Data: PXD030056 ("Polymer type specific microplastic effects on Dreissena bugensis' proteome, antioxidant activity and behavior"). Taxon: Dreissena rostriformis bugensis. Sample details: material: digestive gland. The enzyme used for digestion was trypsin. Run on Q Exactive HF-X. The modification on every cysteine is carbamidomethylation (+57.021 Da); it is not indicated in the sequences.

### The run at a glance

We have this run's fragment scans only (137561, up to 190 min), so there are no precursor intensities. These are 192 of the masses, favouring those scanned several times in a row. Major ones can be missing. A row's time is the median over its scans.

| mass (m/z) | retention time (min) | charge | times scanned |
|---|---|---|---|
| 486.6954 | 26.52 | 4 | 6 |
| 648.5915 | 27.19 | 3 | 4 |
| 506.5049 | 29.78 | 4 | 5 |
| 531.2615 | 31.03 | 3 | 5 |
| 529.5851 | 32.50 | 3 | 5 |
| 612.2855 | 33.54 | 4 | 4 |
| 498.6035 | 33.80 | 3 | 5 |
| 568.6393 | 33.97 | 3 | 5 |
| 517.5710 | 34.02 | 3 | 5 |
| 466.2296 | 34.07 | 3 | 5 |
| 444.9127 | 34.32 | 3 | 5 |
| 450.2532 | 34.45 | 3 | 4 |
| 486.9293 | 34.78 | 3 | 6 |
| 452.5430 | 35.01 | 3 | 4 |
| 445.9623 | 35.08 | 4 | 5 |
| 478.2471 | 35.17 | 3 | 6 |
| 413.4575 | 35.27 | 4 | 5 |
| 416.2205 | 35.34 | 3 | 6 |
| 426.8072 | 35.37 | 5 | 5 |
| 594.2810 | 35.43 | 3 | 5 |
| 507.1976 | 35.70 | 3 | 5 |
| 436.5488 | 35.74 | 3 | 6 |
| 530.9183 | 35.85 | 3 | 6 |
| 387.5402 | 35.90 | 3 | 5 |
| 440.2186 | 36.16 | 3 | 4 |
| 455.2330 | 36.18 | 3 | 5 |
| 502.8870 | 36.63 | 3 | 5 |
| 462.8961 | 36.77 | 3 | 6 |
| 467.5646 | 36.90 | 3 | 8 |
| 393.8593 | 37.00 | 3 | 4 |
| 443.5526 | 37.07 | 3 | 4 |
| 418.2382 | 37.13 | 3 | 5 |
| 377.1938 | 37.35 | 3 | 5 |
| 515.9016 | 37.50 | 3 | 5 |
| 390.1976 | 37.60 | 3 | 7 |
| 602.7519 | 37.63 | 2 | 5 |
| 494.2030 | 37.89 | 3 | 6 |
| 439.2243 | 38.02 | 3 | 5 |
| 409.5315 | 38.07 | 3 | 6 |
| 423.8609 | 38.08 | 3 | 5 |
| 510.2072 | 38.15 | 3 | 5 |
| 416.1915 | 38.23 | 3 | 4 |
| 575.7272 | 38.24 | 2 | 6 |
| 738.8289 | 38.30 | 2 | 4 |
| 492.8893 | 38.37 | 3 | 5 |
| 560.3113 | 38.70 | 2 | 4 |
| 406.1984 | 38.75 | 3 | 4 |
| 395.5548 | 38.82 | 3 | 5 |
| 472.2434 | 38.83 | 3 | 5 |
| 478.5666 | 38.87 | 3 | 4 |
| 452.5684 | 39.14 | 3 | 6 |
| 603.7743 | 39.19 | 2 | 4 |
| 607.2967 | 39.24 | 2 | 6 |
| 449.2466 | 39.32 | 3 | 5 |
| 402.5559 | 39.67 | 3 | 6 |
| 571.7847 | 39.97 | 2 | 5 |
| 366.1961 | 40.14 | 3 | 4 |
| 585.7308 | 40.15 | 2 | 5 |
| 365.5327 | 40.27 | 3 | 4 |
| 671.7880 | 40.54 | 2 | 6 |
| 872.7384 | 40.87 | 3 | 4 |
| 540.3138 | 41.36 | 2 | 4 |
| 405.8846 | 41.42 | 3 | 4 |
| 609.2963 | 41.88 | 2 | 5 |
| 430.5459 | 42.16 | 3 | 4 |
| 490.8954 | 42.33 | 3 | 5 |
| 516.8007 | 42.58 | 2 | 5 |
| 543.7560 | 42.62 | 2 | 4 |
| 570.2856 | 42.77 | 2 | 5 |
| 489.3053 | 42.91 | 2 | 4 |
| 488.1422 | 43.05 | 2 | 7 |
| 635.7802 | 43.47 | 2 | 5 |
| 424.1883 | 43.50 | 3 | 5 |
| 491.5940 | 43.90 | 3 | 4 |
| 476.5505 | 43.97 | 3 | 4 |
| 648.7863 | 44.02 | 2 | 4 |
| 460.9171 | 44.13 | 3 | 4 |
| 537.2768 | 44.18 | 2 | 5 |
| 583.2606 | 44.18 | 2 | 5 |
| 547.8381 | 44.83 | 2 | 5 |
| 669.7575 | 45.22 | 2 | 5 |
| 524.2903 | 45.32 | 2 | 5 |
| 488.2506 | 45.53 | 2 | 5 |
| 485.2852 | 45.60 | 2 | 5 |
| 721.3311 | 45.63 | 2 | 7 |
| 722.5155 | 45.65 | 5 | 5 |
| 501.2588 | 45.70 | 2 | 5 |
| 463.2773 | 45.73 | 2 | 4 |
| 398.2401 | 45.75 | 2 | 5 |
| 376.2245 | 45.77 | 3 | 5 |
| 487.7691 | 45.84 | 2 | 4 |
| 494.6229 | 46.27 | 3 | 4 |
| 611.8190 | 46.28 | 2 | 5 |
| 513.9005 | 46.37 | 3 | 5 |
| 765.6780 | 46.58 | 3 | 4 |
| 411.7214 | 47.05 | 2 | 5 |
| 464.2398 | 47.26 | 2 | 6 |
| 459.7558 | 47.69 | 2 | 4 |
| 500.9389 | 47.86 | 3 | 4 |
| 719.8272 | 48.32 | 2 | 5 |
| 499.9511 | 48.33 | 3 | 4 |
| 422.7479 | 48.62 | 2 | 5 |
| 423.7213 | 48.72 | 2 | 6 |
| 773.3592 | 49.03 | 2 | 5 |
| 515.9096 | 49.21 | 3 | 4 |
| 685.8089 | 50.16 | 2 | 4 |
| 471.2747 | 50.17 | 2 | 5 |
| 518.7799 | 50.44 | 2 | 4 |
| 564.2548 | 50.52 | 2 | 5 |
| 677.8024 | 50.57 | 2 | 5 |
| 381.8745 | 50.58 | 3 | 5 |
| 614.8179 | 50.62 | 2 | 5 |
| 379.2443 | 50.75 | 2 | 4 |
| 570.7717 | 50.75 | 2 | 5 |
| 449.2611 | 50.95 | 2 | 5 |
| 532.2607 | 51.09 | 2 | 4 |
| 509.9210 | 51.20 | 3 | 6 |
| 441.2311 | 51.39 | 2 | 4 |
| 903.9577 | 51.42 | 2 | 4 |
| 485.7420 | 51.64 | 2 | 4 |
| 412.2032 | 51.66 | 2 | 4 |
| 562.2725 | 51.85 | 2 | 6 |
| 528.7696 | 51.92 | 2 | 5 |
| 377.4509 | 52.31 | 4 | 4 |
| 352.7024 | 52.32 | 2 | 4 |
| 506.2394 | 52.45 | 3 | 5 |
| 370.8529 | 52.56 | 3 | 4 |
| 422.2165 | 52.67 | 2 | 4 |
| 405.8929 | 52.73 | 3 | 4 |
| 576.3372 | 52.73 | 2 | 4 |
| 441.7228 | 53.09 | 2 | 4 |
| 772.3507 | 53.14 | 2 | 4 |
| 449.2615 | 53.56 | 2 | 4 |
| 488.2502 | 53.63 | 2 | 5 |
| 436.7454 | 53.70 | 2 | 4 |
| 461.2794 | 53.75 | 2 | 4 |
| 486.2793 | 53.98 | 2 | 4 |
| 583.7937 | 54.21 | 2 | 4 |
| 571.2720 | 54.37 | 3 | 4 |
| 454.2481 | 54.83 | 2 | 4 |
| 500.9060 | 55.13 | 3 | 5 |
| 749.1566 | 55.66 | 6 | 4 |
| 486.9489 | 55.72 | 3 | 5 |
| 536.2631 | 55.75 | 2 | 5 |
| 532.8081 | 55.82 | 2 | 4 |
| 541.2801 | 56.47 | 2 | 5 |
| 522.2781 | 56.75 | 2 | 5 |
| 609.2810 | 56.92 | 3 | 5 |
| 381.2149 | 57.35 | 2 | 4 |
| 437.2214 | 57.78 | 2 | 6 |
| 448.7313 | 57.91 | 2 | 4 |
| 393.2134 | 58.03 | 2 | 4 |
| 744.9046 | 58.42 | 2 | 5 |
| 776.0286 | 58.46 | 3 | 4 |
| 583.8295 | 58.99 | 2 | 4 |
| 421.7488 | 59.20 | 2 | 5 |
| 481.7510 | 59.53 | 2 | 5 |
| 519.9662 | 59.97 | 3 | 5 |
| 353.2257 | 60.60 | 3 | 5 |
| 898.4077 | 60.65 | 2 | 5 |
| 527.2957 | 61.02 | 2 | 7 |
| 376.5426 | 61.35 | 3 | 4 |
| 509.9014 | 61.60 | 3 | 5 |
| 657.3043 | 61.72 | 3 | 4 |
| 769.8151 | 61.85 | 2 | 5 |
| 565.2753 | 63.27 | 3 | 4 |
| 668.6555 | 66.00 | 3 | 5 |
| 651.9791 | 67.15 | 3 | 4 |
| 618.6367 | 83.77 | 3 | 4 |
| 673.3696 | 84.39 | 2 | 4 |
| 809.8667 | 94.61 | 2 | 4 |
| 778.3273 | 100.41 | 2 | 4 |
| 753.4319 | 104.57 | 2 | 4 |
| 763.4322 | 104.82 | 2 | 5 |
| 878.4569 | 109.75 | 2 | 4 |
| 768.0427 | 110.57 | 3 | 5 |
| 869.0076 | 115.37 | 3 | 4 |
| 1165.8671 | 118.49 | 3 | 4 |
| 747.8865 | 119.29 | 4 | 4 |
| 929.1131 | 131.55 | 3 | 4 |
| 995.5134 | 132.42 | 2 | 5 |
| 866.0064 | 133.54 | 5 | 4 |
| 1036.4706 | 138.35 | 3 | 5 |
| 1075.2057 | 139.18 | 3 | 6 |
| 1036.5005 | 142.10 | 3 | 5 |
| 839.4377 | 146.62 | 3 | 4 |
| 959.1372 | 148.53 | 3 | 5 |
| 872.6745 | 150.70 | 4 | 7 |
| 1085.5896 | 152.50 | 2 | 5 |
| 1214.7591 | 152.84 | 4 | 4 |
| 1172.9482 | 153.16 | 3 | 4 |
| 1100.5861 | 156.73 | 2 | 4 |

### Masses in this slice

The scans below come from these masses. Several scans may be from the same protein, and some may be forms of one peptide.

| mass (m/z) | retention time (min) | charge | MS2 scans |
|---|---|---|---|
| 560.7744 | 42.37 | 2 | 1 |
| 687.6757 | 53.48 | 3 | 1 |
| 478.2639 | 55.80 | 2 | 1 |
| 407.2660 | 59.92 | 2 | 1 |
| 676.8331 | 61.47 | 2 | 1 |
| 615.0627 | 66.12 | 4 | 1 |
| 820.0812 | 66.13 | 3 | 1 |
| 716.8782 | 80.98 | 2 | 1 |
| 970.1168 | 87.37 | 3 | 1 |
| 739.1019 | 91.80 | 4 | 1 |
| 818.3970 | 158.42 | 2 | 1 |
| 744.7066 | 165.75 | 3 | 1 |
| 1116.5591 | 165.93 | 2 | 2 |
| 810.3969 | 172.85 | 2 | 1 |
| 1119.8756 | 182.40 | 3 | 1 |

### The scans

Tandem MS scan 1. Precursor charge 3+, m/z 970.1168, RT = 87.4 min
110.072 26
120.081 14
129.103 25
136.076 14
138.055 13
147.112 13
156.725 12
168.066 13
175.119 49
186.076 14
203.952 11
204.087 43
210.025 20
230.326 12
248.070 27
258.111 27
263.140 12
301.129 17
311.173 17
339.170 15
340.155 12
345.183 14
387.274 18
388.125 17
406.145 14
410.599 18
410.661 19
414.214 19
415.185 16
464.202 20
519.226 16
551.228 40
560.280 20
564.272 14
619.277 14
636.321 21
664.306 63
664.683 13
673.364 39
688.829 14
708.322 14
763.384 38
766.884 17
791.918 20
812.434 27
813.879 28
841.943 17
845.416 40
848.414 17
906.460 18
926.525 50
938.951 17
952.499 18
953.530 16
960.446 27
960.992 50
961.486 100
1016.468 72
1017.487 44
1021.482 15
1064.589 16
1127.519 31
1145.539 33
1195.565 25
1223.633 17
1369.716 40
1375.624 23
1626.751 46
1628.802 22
Peak assignments: 175.119 y1, 560.280 y4, 673.364 y5, 845.416 y7, 1016.468 y9, 1626.751 y15, 813.879 y15^2+, 938.951 y17^2+, 1145.539 y20^2+, 406.145 b4, 519.226 b5, 414.214 y3-H2O, 1127.519 y10-NH3, 388.125 b4-H2O, 258.111 int(AEG), 551.228 int(SYYH), 110.072 imm(H), 136.076 imm(Y)
Candidates:
- GTSCLVSYYHLPAEGQQGNGDIQQER with an M+1 precursor (confidence 90%)
Source protein: Fibronectin type-III domain-containing protein (DPMN_005633, A0A9D4MSK6, Dreissena polymorpha)

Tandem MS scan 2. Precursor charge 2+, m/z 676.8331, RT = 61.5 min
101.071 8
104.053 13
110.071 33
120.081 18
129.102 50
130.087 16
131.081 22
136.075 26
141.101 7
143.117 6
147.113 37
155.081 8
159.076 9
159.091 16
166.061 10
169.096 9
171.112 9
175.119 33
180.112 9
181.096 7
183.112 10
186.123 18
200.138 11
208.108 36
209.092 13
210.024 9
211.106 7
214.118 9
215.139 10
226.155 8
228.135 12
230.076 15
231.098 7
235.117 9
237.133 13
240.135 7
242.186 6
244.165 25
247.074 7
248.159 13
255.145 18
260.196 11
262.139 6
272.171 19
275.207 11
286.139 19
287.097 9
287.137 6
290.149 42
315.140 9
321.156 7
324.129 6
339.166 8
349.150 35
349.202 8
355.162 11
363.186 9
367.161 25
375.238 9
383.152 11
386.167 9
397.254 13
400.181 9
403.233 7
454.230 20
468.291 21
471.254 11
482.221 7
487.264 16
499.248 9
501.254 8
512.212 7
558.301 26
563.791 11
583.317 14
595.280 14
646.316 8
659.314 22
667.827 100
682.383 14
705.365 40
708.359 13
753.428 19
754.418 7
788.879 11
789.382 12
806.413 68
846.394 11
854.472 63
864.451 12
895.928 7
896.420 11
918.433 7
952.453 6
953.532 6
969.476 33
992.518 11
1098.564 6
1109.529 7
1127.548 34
Peak assignments: 175.119 y1, 272.171 y2, 487.264 y4, 558.301 y5, 705.365 y6, 806.413 y7, 969.476 y8, 1127.548 y10, 789.382 y7-NH3, 952.453 y8-NH3, 1109.529 y10-H2O, 208.108 b2-H2O, 209.092 b2-NH3, 367.161 b4-NH3, 101.071 a1, 255.145 a3, 667.827 precursor-H2O^2+, 120.081 imm(F), 136.075 imm(Y)
Candidates:
- QPGTYTFASQPR (confidence 99%)
Source protein: Uncharacterized protein (DPMN_128434, A0A9D4IJY3, Dreissena polymorpha)

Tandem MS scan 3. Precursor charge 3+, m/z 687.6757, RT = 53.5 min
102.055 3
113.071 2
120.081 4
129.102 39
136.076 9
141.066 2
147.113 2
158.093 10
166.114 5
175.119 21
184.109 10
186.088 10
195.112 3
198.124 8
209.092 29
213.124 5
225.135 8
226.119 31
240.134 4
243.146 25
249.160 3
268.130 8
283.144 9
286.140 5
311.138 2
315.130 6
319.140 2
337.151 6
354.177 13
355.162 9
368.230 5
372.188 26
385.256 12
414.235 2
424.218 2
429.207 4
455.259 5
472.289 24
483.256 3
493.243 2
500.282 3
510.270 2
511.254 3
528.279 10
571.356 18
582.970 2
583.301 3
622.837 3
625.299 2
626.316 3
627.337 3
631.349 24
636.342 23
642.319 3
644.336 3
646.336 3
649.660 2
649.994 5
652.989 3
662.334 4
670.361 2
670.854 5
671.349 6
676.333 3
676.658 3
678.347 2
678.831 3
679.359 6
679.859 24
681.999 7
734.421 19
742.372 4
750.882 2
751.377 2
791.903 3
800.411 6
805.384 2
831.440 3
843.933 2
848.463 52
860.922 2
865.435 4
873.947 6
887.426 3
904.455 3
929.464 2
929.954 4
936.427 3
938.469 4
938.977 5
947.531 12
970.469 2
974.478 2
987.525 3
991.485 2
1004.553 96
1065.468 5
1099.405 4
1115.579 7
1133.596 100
Peak assignments: 175.119 y1, 166.114 y2^2+, 750.882 y11^2+, 800.411 y12^2+, 873.947 y13^2+, 582.970 y13^3+, 938.469 y14^2+, 649.660 y15^3+, 186.088 b2, 315.130 b3, 742.372 y11-NH3^2+, 791.903 y12-NH3^2+, 865.435 y13-NH3^2+, 929.464 y14-H2O^2+, 929.954 y14-NH3^2+, 158.093 a2, 681.999 precursor-NH3^3+, 102.055 imm(E), 120.081 imm(F), 583.301 y13^3+ M+1, 649.994 y15^3+ M+1, 751.377 y11^2+ M+1, 938.977 y14^2+ M+1
Candidates:
- NAEFVEQQRLEEQERR (confidence 90%)
Source protein: Uncharacterized protein (DPMN_128434, A0A9D4IJY3, Dreissena polymorpha)

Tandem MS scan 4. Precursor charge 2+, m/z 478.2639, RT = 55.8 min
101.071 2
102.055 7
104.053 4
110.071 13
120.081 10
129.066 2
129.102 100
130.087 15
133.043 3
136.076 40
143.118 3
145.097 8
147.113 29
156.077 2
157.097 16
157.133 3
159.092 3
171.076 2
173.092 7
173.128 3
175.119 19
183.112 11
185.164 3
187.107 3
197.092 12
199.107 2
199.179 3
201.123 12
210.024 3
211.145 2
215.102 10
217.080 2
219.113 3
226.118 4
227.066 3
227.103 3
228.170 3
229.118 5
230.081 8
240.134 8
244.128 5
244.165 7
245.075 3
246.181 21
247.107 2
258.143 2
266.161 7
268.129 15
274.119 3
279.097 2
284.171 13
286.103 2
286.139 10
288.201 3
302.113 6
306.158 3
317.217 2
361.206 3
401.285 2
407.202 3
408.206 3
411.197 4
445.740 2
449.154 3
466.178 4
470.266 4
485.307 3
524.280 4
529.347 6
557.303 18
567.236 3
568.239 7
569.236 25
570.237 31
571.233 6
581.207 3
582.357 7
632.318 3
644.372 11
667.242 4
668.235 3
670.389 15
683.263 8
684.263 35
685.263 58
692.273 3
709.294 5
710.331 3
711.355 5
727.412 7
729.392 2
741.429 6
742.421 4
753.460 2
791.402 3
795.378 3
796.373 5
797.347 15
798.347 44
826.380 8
Peak assignments: 147.113 y1, 284.171 y2, 470.266 y4, 557.303 y5, 670.389 y6, 741.429 y7, 215.102 b2, 286.139 b3, 129.102 y1-H2O, 130.087 y1-NH3, 266.161 y2-H2O, 197.092 b2-H2O, 268.129 b3-H2O, 791.402 b8-H2O, 187.107 a2, 258.143 a3, 110.071 imm(H)
Candidates:
- (+42.01)-ATALSSVHK (confidence 99%)
Source protein: B box-type domain-containing protein (DPMN_141359, A0A9D4JHK3, Dreissena polymorpha)

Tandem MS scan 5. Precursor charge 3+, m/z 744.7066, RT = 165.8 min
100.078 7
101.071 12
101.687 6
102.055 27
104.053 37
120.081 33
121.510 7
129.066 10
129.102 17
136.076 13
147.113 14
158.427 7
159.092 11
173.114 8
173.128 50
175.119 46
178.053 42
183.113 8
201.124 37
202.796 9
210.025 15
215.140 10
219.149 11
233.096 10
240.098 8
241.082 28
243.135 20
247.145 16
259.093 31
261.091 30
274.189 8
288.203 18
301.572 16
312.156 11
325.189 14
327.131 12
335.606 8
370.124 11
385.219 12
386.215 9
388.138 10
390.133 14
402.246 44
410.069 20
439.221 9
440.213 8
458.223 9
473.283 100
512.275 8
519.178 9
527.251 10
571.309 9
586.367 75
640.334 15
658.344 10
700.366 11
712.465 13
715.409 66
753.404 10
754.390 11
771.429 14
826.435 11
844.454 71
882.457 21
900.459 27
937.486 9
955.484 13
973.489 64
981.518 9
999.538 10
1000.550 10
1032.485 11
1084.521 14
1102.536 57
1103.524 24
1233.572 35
Peak assignments: 175.119 y1, 288.203 y2, 402.246 y3, 473.283 y4, 586.367 y5, 715.409 y6, 844.454 y7, 973.489 y8, 1102.536 y9, 1233.572 y10, 201.124 b2, 458.223 b4, 658.344 b6, 771.429 b7, 900.459 b8, 999.538 b9, 385.219 y3-NH3, 826.435 y7-H2O, 955.484 y8-H2O, 1084.521 y9-H2O, 183.113 b2-H2O, 312.156 b3-H2O, 440.213 b4-H2O, 527.251 b5-H2O, 640.334 b6-H2O, 753.404 b7-H2O, 754.390 b7-NH3, 882.457 b8-H2O, 981.518 b9-H2O, 173.128 a2, 215.140 int(LE-CO), 233.096 int(ME-CO), 241.082 int(EE-H2O), 243.135 int(LE), 259.093 int(EE), 261.091 int(ME), 390.133 int(MEE), 519.178 int(MEEE), 101.071 imm(Q), 102.055 imm(E), 104.053 imm(M), 1000.550 b9 M+1
Candidates:
- TVEQSLLEVMEEEELANLR (confidence 99%)
Source protein: Uncharacterized protein (DPMN_128434, A0A9D4IJY3, Dreissena polymorpha)

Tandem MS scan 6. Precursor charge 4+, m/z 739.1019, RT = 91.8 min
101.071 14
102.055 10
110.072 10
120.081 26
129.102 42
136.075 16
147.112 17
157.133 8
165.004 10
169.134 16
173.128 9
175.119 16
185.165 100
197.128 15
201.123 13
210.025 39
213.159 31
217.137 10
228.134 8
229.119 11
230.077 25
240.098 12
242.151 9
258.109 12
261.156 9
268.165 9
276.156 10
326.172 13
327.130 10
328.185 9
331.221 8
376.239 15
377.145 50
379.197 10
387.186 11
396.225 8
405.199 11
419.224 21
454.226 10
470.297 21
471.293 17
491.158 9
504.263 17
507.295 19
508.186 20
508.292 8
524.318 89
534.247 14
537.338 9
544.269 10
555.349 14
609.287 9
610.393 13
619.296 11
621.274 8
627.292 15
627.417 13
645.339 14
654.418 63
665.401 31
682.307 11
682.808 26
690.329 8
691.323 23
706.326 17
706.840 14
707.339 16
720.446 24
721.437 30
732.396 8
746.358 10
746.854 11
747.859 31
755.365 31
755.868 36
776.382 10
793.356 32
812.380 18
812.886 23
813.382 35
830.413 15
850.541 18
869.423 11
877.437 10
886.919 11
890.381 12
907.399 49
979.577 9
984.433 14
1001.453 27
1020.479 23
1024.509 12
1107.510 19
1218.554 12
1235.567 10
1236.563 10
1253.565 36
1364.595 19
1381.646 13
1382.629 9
Peak assignments: 175.119 y1, 331.221 y2, 1024.509 y8, 707.339 y11^2+, 755.868 y12^2+, 812.886 y13^2+, 869.423 y14^2+, 645.339 b5, 830.413 b7, 544.269 b9^2+, 1107.510 b19^2+, 746.854 y12-H2O^2+, 813.382 b7-NH3, 1381.646 b23-NH3^2+, 101.071 imm(Q), 102.055 imm(E), 136.075 imm(Y)
Candidates:
- YRDPLGQQEEINPPQ(+0.98)YGNIMYDRR (confidence 40%)
- YRDPLGQQEEINPPQYGN(+0.98)IMYDRR (confidence 25%)
- YRDPLGQQEEIN(+0.98)PPQYGNIMYDRR (confidence 20%)
Source protein: Uncharacterized protein (DPMN_128434, A0A9D4IJY3, Dreissena polymorpha)

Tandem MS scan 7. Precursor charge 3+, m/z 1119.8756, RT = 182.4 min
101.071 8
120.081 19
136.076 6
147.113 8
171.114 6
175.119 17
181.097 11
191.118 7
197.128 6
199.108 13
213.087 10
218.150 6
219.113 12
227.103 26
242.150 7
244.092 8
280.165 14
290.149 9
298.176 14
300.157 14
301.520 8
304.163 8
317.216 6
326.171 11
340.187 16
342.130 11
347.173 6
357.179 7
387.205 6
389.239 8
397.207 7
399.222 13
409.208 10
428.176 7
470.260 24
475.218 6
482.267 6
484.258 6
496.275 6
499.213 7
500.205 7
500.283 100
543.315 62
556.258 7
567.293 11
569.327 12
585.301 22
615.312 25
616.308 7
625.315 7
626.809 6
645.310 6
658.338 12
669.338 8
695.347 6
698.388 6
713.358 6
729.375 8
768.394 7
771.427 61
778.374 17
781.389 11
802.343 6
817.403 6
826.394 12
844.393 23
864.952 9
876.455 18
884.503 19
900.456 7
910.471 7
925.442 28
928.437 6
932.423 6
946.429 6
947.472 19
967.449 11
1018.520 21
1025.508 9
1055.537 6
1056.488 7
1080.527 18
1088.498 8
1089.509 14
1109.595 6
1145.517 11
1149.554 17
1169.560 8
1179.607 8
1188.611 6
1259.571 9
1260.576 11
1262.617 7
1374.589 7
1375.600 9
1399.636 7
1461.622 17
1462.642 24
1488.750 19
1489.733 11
Peak assignments: 175.119 y1, 304.163 y2, 500.283 y4, 615.312 y5, 778.374 y6, 925.442 y7, 1088.498 y8, 1145.517 y9, 1259.571 y10, 1374.589 y11, 1461.622 y12, 219.113 b2, 290.149 b3, 781.389 b7, 967.449 b9, 1080.527 b10, 1179.607 b11, 482.267 y4-H2O, 191.118 a2, 280.165 int(VPT-H2O), 298.176 int(VPT), 300.157 int(LAD), 326.171 int(PVE), 347.173 int(FAQ), 399.222 int(ADLV), 475.218 int(YDPV), 101.071 imm(Q), 120.081 imm(F), 136.076 imm(Y), 1089.509 y8 M+1, 1260.576 y10 M+1, 1375.600 y11 M+1
Candidates:
- AFAQSYLADLVPTVFGTLSDNGYFYDPVER with an M+2 precursor (confidence 98%)
Source protein: Uncharacterized protein (DPMN_128434, A0A9D4IJY3, Dreissena polymorpha)

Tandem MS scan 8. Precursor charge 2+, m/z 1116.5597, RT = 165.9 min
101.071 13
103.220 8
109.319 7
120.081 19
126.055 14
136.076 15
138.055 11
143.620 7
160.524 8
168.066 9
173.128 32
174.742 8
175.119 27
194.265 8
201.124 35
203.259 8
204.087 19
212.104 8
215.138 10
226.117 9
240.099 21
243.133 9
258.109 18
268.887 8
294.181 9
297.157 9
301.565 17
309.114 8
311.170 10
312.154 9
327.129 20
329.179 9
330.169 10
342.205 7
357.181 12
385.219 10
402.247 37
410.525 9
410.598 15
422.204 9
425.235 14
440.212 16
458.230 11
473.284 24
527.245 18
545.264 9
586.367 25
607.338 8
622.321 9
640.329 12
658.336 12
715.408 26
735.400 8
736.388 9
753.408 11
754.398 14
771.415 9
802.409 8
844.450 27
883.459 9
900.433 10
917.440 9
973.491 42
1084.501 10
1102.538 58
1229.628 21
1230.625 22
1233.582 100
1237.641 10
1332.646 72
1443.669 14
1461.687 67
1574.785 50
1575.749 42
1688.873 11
Same neutral mass as scan 5, at another charge and at about the same time. The peaks in common include scan 5's y3, y4, y5, y6, y7, y8, y9 and y10.
Peak assignments: 175.119 y1, 402.247 y3, 473.284 y4, 586.367 y5, 715.408 y6, 844.450 y7, 973.491 y8, 1102.538 y9, 1233.582 y10, 1332.646 y11, 1461.687 y12, 1574.785 y13, 201.124 b2, 330.169 b3, 458.230 b4, 545.264 b5, 658.336 b6, 771.415 b7, 385.219 y3-NH3, 1443.669 y12-H2O, 312.154 b3-H2O, 440.212 b4-H2O, 527.245 b5-H2O, 640.329 b6-H2O, 753.408 b7-H2O, 754.398 b7-NH3, 173.128 a2, 215.138 int(LE-CO), 240.099 int(EQ-H2O), 243.133 int(LE), 258.109 int(EQ), 342.205 int(LEV), 101.071 imm(Q)
Candidates:
- TVEQSLLEVMEEEELANLR (confidence 99%)
Source protein: Uncharacterized protein (DPMN_128434, A0A9D4IJY3, Dreissena polymorpha)

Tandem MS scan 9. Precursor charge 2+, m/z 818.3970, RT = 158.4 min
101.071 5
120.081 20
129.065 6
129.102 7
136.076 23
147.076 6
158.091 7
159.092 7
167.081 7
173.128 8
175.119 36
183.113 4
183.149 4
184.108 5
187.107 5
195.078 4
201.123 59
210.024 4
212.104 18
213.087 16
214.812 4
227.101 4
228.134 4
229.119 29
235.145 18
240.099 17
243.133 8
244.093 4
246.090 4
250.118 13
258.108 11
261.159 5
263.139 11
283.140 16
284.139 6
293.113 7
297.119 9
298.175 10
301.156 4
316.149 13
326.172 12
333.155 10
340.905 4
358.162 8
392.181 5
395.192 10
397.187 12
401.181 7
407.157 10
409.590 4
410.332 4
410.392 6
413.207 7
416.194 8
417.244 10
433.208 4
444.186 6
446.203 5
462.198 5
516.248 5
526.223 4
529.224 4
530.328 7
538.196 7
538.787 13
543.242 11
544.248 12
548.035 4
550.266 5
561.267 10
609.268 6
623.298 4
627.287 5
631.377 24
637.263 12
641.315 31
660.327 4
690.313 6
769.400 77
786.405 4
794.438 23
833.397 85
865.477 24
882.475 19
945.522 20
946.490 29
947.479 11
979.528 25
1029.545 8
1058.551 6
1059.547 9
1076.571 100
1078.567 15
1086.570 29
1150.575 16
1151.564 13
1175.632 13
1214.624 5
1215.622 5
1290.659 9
Peak assignments: 175.119 y1, 550.266 y4, 833.397 y6, 946.490 y7, 1150.575 y9, 229.119 b2, 358.162 b3, 543.242 b5, 690.313 b6, 158.091 y1-NH3, 769.400 y6-CH4SO, 1086.570 y9-CH4SO, 201.123 a2, 333.155 int(QGF), 462.198 int(EQGF), 101.071 imm(Q), 120.081 imm(F), 159.092 imm(W)
Candidates:
- DIEQGFLPWLM(+15.99)DR (confidence 99%)
Source protein: Uncharacterized protein (DPMN_128434, A0A9D4IJY3, Dreissena polymorpha)
Likely co-fragmented peptide: VYENMPDISLDVPNAYTLLER [z=3] - 263.139 b2, 392.181 b3, 417.244 y3, 530.328 y4, 631.377 y5, 637.263 b5, 794.438 y6, 865.477 y7, 979.528 y8, 1076.571 y9

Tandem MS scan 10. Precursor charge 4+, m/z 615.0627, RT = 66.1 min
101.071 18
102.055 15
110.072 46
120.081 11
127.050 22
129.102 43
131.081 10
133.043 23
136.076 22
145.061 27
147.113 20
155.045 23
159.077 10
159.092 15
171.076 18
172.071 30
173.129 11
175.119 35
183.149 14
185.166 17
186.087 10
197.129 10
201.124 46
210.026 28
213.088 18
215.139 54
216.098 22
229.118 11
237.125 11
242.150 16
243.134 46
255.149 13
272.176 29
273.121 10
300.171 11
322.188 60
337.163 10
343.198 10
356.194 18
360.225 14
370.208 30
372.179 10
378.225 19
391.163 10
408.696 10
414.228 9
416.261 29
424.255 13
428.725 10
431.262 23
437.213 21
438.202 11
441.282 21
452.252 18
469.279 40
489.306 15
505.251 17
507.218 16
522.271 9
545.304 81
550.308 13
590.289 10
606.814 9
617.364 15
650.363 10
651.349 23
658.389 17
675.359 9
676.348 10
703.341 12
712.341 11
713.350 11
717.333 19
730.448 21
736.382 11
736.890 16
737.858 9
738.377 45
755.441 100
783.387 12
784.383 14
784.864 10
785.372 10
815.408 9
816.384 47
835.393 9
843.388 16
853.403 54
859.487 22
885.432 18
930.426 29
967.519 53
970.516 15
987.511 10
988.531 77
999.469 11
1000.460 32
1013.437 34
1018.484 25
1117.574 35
Peak assignments: 175.119 y1, 416.261 y3, 545.304 y4, 658.389 y5, 755.441 y6, 378.225 y6^2+, 967.519 y8, 736.382 y13^2+, 172.071 b2, 273.121 b3, 507.218 b5, 155.045 b2-NH3, 843.388 b16-NH3^2+, 337.163 int(AQH), 438.202 int(QPDP), 505.251 int(PAHAQ), 101.071 imm(Q), 102.055 imm(E), 110.072 imm(H), 136.076 imm(Y), 736.890 y13^2+ M+1
Candidates:
- GNTYAQHTLPAHAQPDPIEIQR (confidence 90%)
Source protein: Uncharacterized protein (DPMN_128434, A0A9D4IJY3, Dreissena polymorpha)

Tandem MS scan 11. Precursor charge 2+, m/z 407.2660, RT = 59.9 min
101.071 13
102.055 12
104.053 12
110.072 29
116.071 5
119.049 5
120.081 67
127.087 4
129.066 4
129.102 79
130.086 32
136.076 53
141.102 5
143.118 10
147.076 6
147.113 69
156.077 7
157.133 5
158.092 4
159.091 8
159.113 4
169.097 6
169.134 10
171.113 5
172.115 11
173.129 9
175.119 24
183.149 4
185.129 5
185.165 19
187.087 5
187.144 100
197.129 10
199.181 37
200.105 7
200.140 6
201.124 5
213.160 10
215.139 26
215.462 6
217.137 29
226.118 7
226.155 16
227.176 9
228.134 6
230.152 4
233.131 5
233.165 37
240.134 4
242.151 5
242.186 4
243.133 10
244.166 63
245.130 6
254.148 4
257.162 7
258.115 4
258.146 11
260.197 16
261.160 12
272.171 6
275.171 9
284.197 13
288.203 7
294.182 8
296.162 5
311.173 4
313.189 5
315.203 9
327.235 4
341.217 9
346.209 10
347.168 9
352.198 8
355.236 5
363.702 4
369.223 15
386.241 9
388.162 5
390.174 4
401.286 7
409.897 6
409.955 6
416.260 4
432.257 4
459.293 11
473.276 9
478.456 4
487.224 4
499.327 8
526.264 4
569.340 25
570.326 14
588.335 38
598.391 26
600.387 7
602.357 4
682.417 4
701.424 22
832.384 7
Peak assignments: 147.113 y1, 244.166 y2, 315.203 y3, 386.241 y4, 499.327 y5, 598.391 y6, 215.139 b2, 129.102 y1-H2O, 130.086 y1-NH3, 226.155 y2-H2O, 197.129 b2-H2O, 187.144 a2, 240.134 int(AAP), 284.197 int(VIA), 355.236 int(VIAA)
Candidates:
- TIVIAAPK with an M+1 precursor (confidence 99%)
Source protein: Fibronectin type-III domain-containing protein (DPMN_005633, A0A9D4MSK6, Dreissena polymorpha)

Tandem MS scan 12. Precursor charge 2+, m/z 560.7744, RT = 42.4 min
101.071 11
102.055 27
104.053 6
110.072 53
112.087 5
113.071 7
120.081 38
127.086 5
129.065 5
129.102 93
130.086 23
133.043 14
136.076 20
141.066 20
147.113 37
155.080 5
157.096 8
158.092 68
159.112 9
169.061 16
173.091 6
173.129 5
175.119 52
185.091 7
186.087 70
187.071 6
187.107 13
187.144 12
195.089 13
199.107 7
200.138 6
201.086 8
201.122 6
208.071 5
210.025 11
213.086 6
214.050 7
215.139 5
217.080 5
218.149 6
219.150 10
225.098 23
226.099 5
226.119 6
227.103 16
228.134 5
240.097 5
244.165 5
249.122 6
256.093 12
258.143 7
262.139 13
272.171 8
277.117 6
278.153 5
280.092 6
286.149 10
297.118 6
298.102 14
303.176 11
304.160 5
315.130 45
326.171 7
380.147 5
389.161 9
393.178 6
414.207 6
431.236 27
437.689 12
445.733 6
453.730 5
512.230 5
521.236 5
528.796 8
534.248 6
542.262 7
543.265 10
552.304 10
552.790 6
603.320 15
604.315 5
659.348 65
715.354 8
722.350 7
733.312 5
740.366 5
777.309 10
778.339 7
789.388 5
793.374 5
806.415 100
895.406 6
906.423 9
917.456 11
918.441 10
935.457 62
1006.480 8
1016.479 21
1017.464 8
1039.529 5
Against scan 3, this peptide measures about 940.47 Da lighter. Recurring here: scan 3's b2, b3 and y1.
Peak assignments: 175.119 y1, 303.176 y2, 431.236 y3, 659.348 y5, 806.415 y6, 935.457 y7, 186.087 b2, 315.130 b3, 286.149 y2-NH3, 414.207 y3-NH3, 542.262 y4-H2O, 789.388 y6-NH3, 917.456 y7-H2O, 169.061 b2-NH3, 297.118 b3-H2O, 298.102 b3-NH3, 158.092 a2, 173.091 int(AE-CO), 201.086 int(AE), 249.122 int(EF-CO), 277.117 int(EF), 101.071 imm(Q), 102.055 imm(E), 112.087 imm(R-NH3), 120.081 imm(F)
Candidates:
- NAEFVEQQR (confidence 99%)
Source protein: Uncharacterized protein (DPMN_128434, A0A9D4IJY3, Dreissena polymorpha)

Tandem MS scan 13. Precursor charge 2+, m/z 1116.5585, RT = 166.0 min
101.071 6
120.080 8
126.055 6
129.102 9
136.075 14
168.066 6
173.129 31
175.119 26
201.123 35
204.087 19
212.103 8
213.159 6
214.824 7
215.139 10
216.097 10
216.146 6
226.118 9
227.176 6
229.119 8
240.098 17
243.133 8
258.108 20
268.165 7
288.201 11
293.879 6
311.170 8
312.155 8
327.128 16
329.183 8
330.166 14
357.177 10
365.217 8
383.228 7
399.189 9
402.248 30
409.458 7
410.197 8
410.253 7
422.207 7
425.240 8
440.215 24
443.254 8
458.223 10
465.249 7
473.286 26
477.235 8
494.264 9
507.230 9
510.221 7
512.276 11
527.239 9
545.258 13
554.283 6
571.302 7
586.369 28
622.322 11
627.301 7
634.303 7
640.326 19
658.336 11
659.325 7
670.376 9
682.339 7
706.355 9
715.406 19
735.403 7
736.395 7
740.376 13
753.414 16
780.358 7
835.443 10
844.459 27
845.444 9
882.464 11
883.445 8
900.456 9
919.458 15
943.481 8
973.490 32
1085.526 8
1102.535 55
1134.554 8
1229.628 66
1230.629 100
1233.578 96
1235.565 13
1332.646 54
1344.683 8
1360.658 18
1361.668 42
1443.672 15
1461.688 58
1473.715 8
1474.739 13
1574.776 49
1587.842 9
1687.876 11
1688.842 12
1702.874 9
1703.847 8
Same precursor as scan 8 and at about the same time. The peaks in common include that scan's y6, y7, y8, y9, y10, y11, y12 and y13.
Peak assignments: 175.119 y1, 288.201 y2, 402.248 y3, 473.286 y4, 586.369 y5, 715.406 y6, 844.459 y7, 973.490 y8, 1102.535 y9, 1233.578 y10, 1332.646 y11, 1461.688 y12, 1574.776 y13, 1687.876 y14, 201.123 b2, 330.166 b3, 458.223 b4, 545.258 b5, 658.336 b6, 900.456 b8, 1085.526 y9-NH3, 1443.672 y12-H2O, 835.443 y14-H2O^2+, 943.481 y16-NH3^2+, 312.155 b3-H2O, 440.215 b4-H2O, 527.239 b5-H2O, 640.326 b6-H2O, 753.414 b7-H2O, 882.464 b8-H2O, 883.445 b8-NH3, 173.129 a2, 215.139 int(LE-CO), 216.097 int(QS), 227.176 int(LL), 229.119 int(VE), 240.098 int(EQ-H2O), 243.133 int(LE), 258.108 int(EQ), 311.170 int(QSL-H2O), 329.183 int(QSL), 357.177 int(VEQ), 101.071 imm(Q)
Candidates:
- TVEQSLLEVMEEEELANLR (confidence 99%)
Source protein: Uncharacterized protein (DPMN_128434, A0A9D4IJY3, Dreissena polymorpha)

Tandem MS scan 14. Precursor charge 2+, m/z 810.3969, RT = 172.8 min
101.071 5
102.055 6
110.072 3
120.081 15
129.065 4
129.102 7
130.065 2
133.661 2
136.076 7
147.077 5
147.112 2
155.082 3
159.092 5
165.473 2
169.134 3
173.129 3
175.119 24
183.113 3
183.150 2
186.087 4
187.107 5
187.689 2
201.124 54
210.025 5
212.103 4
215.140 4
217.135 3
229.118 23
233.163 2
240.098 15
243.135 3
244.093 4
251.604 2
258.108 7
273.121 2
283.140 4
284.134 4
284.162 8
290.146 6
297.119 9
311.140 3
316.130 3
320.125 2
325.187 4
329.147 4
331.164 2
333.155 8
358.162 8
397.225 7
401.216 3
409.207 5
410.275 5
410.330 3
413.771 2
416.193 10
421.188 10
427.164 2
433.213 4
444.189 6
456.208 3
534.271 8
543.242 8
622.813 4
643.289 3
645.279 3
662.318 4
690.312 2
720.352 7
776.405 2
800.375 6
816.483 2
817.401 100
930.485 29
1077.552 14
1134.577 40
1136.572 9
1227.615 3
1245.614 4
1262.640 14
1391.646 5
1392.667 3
Compared with scan 9, this peptide measures about 16.00 Da lighter. Recurring here: scan 9's b2, b3, b5, b6 and y1. Shifted by that mass: that scan's y4 to 534.271, y6 to 817.401, y7 to 930.485, y9 to 1134.577.
Peak assignments: 175.119 y1, 290.146 y2, 421.188 y3, 534.271 y4, 720.352 y5, 817.401 y6, 409.207 y6^2+, 930.485 y7, 1077.552 y8, 1134.577 y9, 1262.640 y10, 229.118 b2, 358.162 b3, 543.242 b5, 690.312 b6, 273.121 y2-NH3, 800.375 y6-NH3, 1245.614 y10-NH3, 622.813 y10-H2O^2+, 201.124 a2, 662.318 a6, 186.087 int(QG), 215.140 int(IE-CO), 240.098 int(EQ-H2O), 243.135 int(IE), 258.108 int(EQ), 333.155 int(QGF), 397.225 int(LPW), 643.289 int(PWLMD), 101.071 imm(Q), 102.055 imm(E), 120.081 imm(F), 159.092 imm(W)
Candidates:
- DIEQGFLPWLMDR (confidence 99%)
Source protein: Uncharacterized protein (DPMN_128434, A0A9D4IJY3, Dreissena polymorpha)

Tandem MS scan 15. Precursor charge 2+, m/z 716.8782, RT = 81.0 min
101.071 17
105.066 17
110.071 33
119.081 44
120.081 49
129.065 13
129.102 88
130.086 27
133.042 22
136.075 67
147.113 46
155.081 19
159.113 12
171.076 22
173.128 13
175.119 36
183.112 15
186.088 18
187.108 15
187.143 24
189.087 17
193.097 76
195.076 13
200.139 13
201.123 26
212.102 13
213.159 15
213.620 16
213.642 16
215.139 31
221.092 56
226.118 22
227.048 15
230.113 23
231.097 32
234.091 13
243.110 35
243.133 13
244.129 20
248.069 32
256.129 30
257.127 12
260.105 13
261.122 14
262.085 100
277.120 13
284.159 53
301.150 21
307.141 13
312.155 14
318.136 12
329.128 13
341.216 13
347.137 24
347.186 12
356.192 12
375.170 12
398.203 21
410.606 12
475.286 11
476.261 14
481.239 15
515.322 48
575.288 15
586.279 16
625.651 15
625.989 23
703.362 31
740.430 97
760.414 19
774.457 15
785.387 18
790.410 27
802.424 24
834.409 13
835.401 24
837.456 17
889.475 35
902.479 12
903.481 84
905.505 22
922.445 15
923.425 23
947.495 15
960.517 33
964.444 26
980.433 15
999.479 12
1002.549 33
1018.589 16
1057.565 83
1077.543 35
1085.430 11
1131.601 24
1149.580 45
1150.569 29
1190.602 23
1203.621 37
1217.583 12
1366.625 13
Peak assignments: 147.113 y1, 515.322 y5, 740.430 y8, 960.517 y10, 1057.565 y11, 262.085 b2, 375.170 b3, 129.102 y1-H2O, 130.086 y1-NH3, 234.091 a2, 226.118 int(PGA), 256.129 int(APS), 481.239 int(PGAPSA), 133.042 imm(C(cam)), 136.075 imm(Y)
Candidates:
- TCLPGYPGAPSAIK with an M+1 precursor (confidence 90%)
- LSTEVTVEDQLAK (confidence 5%)
Source protein: Fibronectin type-III domain-containing protein (DPMN_005633, A0A9D4MSK6, Dreissena polymorpha)

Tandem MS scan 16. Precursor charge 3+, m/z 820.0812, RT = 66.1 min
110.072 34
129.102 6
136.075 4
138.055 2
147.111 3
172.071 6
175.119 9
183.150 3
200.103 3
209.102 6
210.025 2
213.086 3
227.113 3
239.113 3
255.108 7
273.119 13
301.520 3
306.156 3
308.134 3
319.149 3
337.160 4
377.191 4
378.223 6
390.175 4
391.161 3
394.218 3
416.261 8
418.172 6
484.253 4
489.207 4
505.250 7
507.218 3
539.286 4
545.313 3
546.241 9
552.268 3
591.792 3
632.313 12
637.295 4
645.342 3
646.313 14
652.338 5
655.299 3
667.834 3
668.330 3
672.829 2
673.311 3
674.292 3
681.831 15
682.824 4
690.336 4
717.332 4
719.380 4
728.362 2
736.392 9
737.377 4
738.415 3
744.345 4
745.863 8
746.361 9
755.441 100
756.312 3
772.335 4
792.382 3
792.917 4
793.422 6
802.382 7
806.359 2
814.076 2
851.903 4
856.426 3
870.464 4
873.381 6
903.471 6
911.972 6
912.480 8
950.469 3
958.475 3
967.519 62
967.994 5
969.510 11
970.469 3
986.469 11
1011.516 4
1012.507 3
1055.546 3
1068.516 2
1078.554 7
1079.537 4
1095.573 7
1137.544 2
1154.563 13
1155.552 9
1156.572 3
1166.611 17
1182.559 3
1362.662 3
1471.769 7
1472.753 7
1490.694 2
Peak assignments: 175.119 y1, 416.261 y3, 545.313 y4, 755.441 y6, 378.223 y6^2+, 870.464 y7, 967.519 y8, 1095.573 y9, 1166.611 y10, 652.338 y11^2+, 1471.769 y13, 736.392 y13^2+, 792.917 y14^2+, 911.972 y16^2+, 1011.516 y18^2+, 172.071 b2, 273.119 b3, 507.218 b5, 772.335 b7, 873.381 b8, 986.469 b9, 1154.563 b11, 646.313 b12^2+, 1362.662 b13, 681.831 b13^2+, 1490.694 b14, 745.863 b14^2+, 851.903 b16^2+, 738.415 y6-NH3, 1078.554 y9-NH3, 539.286 y9-H2O^2+, 903.471 y16-NH3^2+, 255.108 b3-H2O, 418.172 b4-H2O, 489.207 b5-H2O, 1137.544 b11-NH3, 637.295 b12-H2O^2+, 672.829 b13-H2O^2+, 673.311 b13-NH3^2+, 744.345 a7, 958.475 a9, 814.076 precursor-NH3^3+, 200.103 int(AQ), 209.102 int(AH), 213.086 int(PD), 239.113 int(HT), 306.156 int(PAH), 337.160 int(AQH), 377.191 int(PAHA), 505.250 int(PAHAQ), 552.268 int(PDPIE), 110.072 imm(H), 136.075 imm(Y), 746.361 b14^2+ M+1, 793.422 y14^2+ M+1, 912.480 y16^2+ M+1
Candidates:
- GNTYAQHTLPAHAQPDPIEIQR with an M+1 precursor (confidence 99%)
Source protein: Uncharacterized protein (DPMN_128434, A0A9D4IJY3, Dreissena polymorpha)

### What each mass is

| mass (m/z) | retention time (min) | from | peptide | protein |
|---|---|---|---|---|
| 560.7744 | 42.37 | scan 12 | NAEFVEQQR | Uncharacterized protein (A0A9D4IJY3) |
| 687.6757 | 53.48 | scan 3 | NAEFVEQQRLEEQERR | Uncharacterized protein (A0A9D4IJY3) |
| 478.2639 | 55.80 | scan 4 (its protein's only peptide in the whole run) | (+42.01)-ATALSSVHK | B box-type domain-containing protein (A0A9D4JHK3) (rests on one peptide) |
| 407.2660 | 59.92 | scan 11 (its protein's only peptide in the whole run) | TIVIAAPK with an M+1 precursor | Fibronectin type-III domain-containing protein (A0A9D4MSK6) (rests on one peptide) |
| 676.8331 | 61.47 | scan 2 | QPGTYTFASQPR | Uncharacterized protein (A0A9D4IJY3) |
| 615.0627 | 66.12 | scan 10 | GNTYAQHTLPAHAQPDPIEIQR | Uncharacterized protein (A0A9D4IJY3) |
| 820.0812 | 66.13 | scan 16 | GNTYAQHTLPAHAQPDPIEIQR with an M+1 precursor | Uncharacterized protein (A0A9D4IJY3) |
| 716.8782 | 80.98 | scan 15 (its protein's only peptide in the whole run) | TCLPGYPGAPSAIK with an M+1 precursor | Fibronectin type-III domain-containing protein (A0A9D4MSK6) (rests on one peptide) |
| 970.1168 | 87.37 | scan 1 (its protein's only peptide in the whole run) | GTSCLVSYYHLPAEGQQGNGDIQQER with an M+1 precursor | Fibronectin type-III domain-containing protein (A0A9D4MSK6) (rests on one peptide) |
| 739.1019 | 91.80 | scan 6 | YRDPLGQQEEINPPQ(+0.98)YGNIMYDRR (site uncertain) | Uncharacterized protein (A0A9D4IJY3) |
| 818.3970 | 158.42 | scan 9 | DIEQGFLPWLM(+15.99)DR | Uncharacterized protein (A0A9D4IJY3) |
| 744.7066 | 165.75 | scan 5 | TVEQSLLEVMEEEELANLR | Uncharacterized protein (A0A9D4IJY3) |
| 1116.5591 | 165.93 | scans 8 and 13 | TVEQSLLEVMEEEELANLR | Uncharacterized protein (A0A9D4IJY3) |
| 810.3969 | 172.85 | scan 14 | DIEQGFLPWLMDR | Uncharacterized protein (A0A9D4IJY3) |
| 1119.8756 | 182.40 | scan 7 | AFAQSYLADLVPTVFGTLSDNGYFYDPVER with an M+2 precursor | Uncharacterized protein (A0A9D4IJY3) |

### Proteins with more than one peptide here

- Scans 1, 11 and 15: 3 peptides of Fibronectin type-III domain-containing protein (DPMN_005633, A0A9D4MSK6, Dreissena polymorpha). These scans cover residues 21-28, 609-634 and 682-695 of its 841 residues.
- Scans 2, 3, 5, 6, 7, 8, 9, 10, 12, 13, 14 and 16: 8 peptides of Uncharacterized protein (DPMN_128434, A0A9D4IJY3, Dreissena polymorpha). These scans cover residues 9-20, 28-51, 55-76, 180-198, 209-224 and 254-296 of its 389 residues.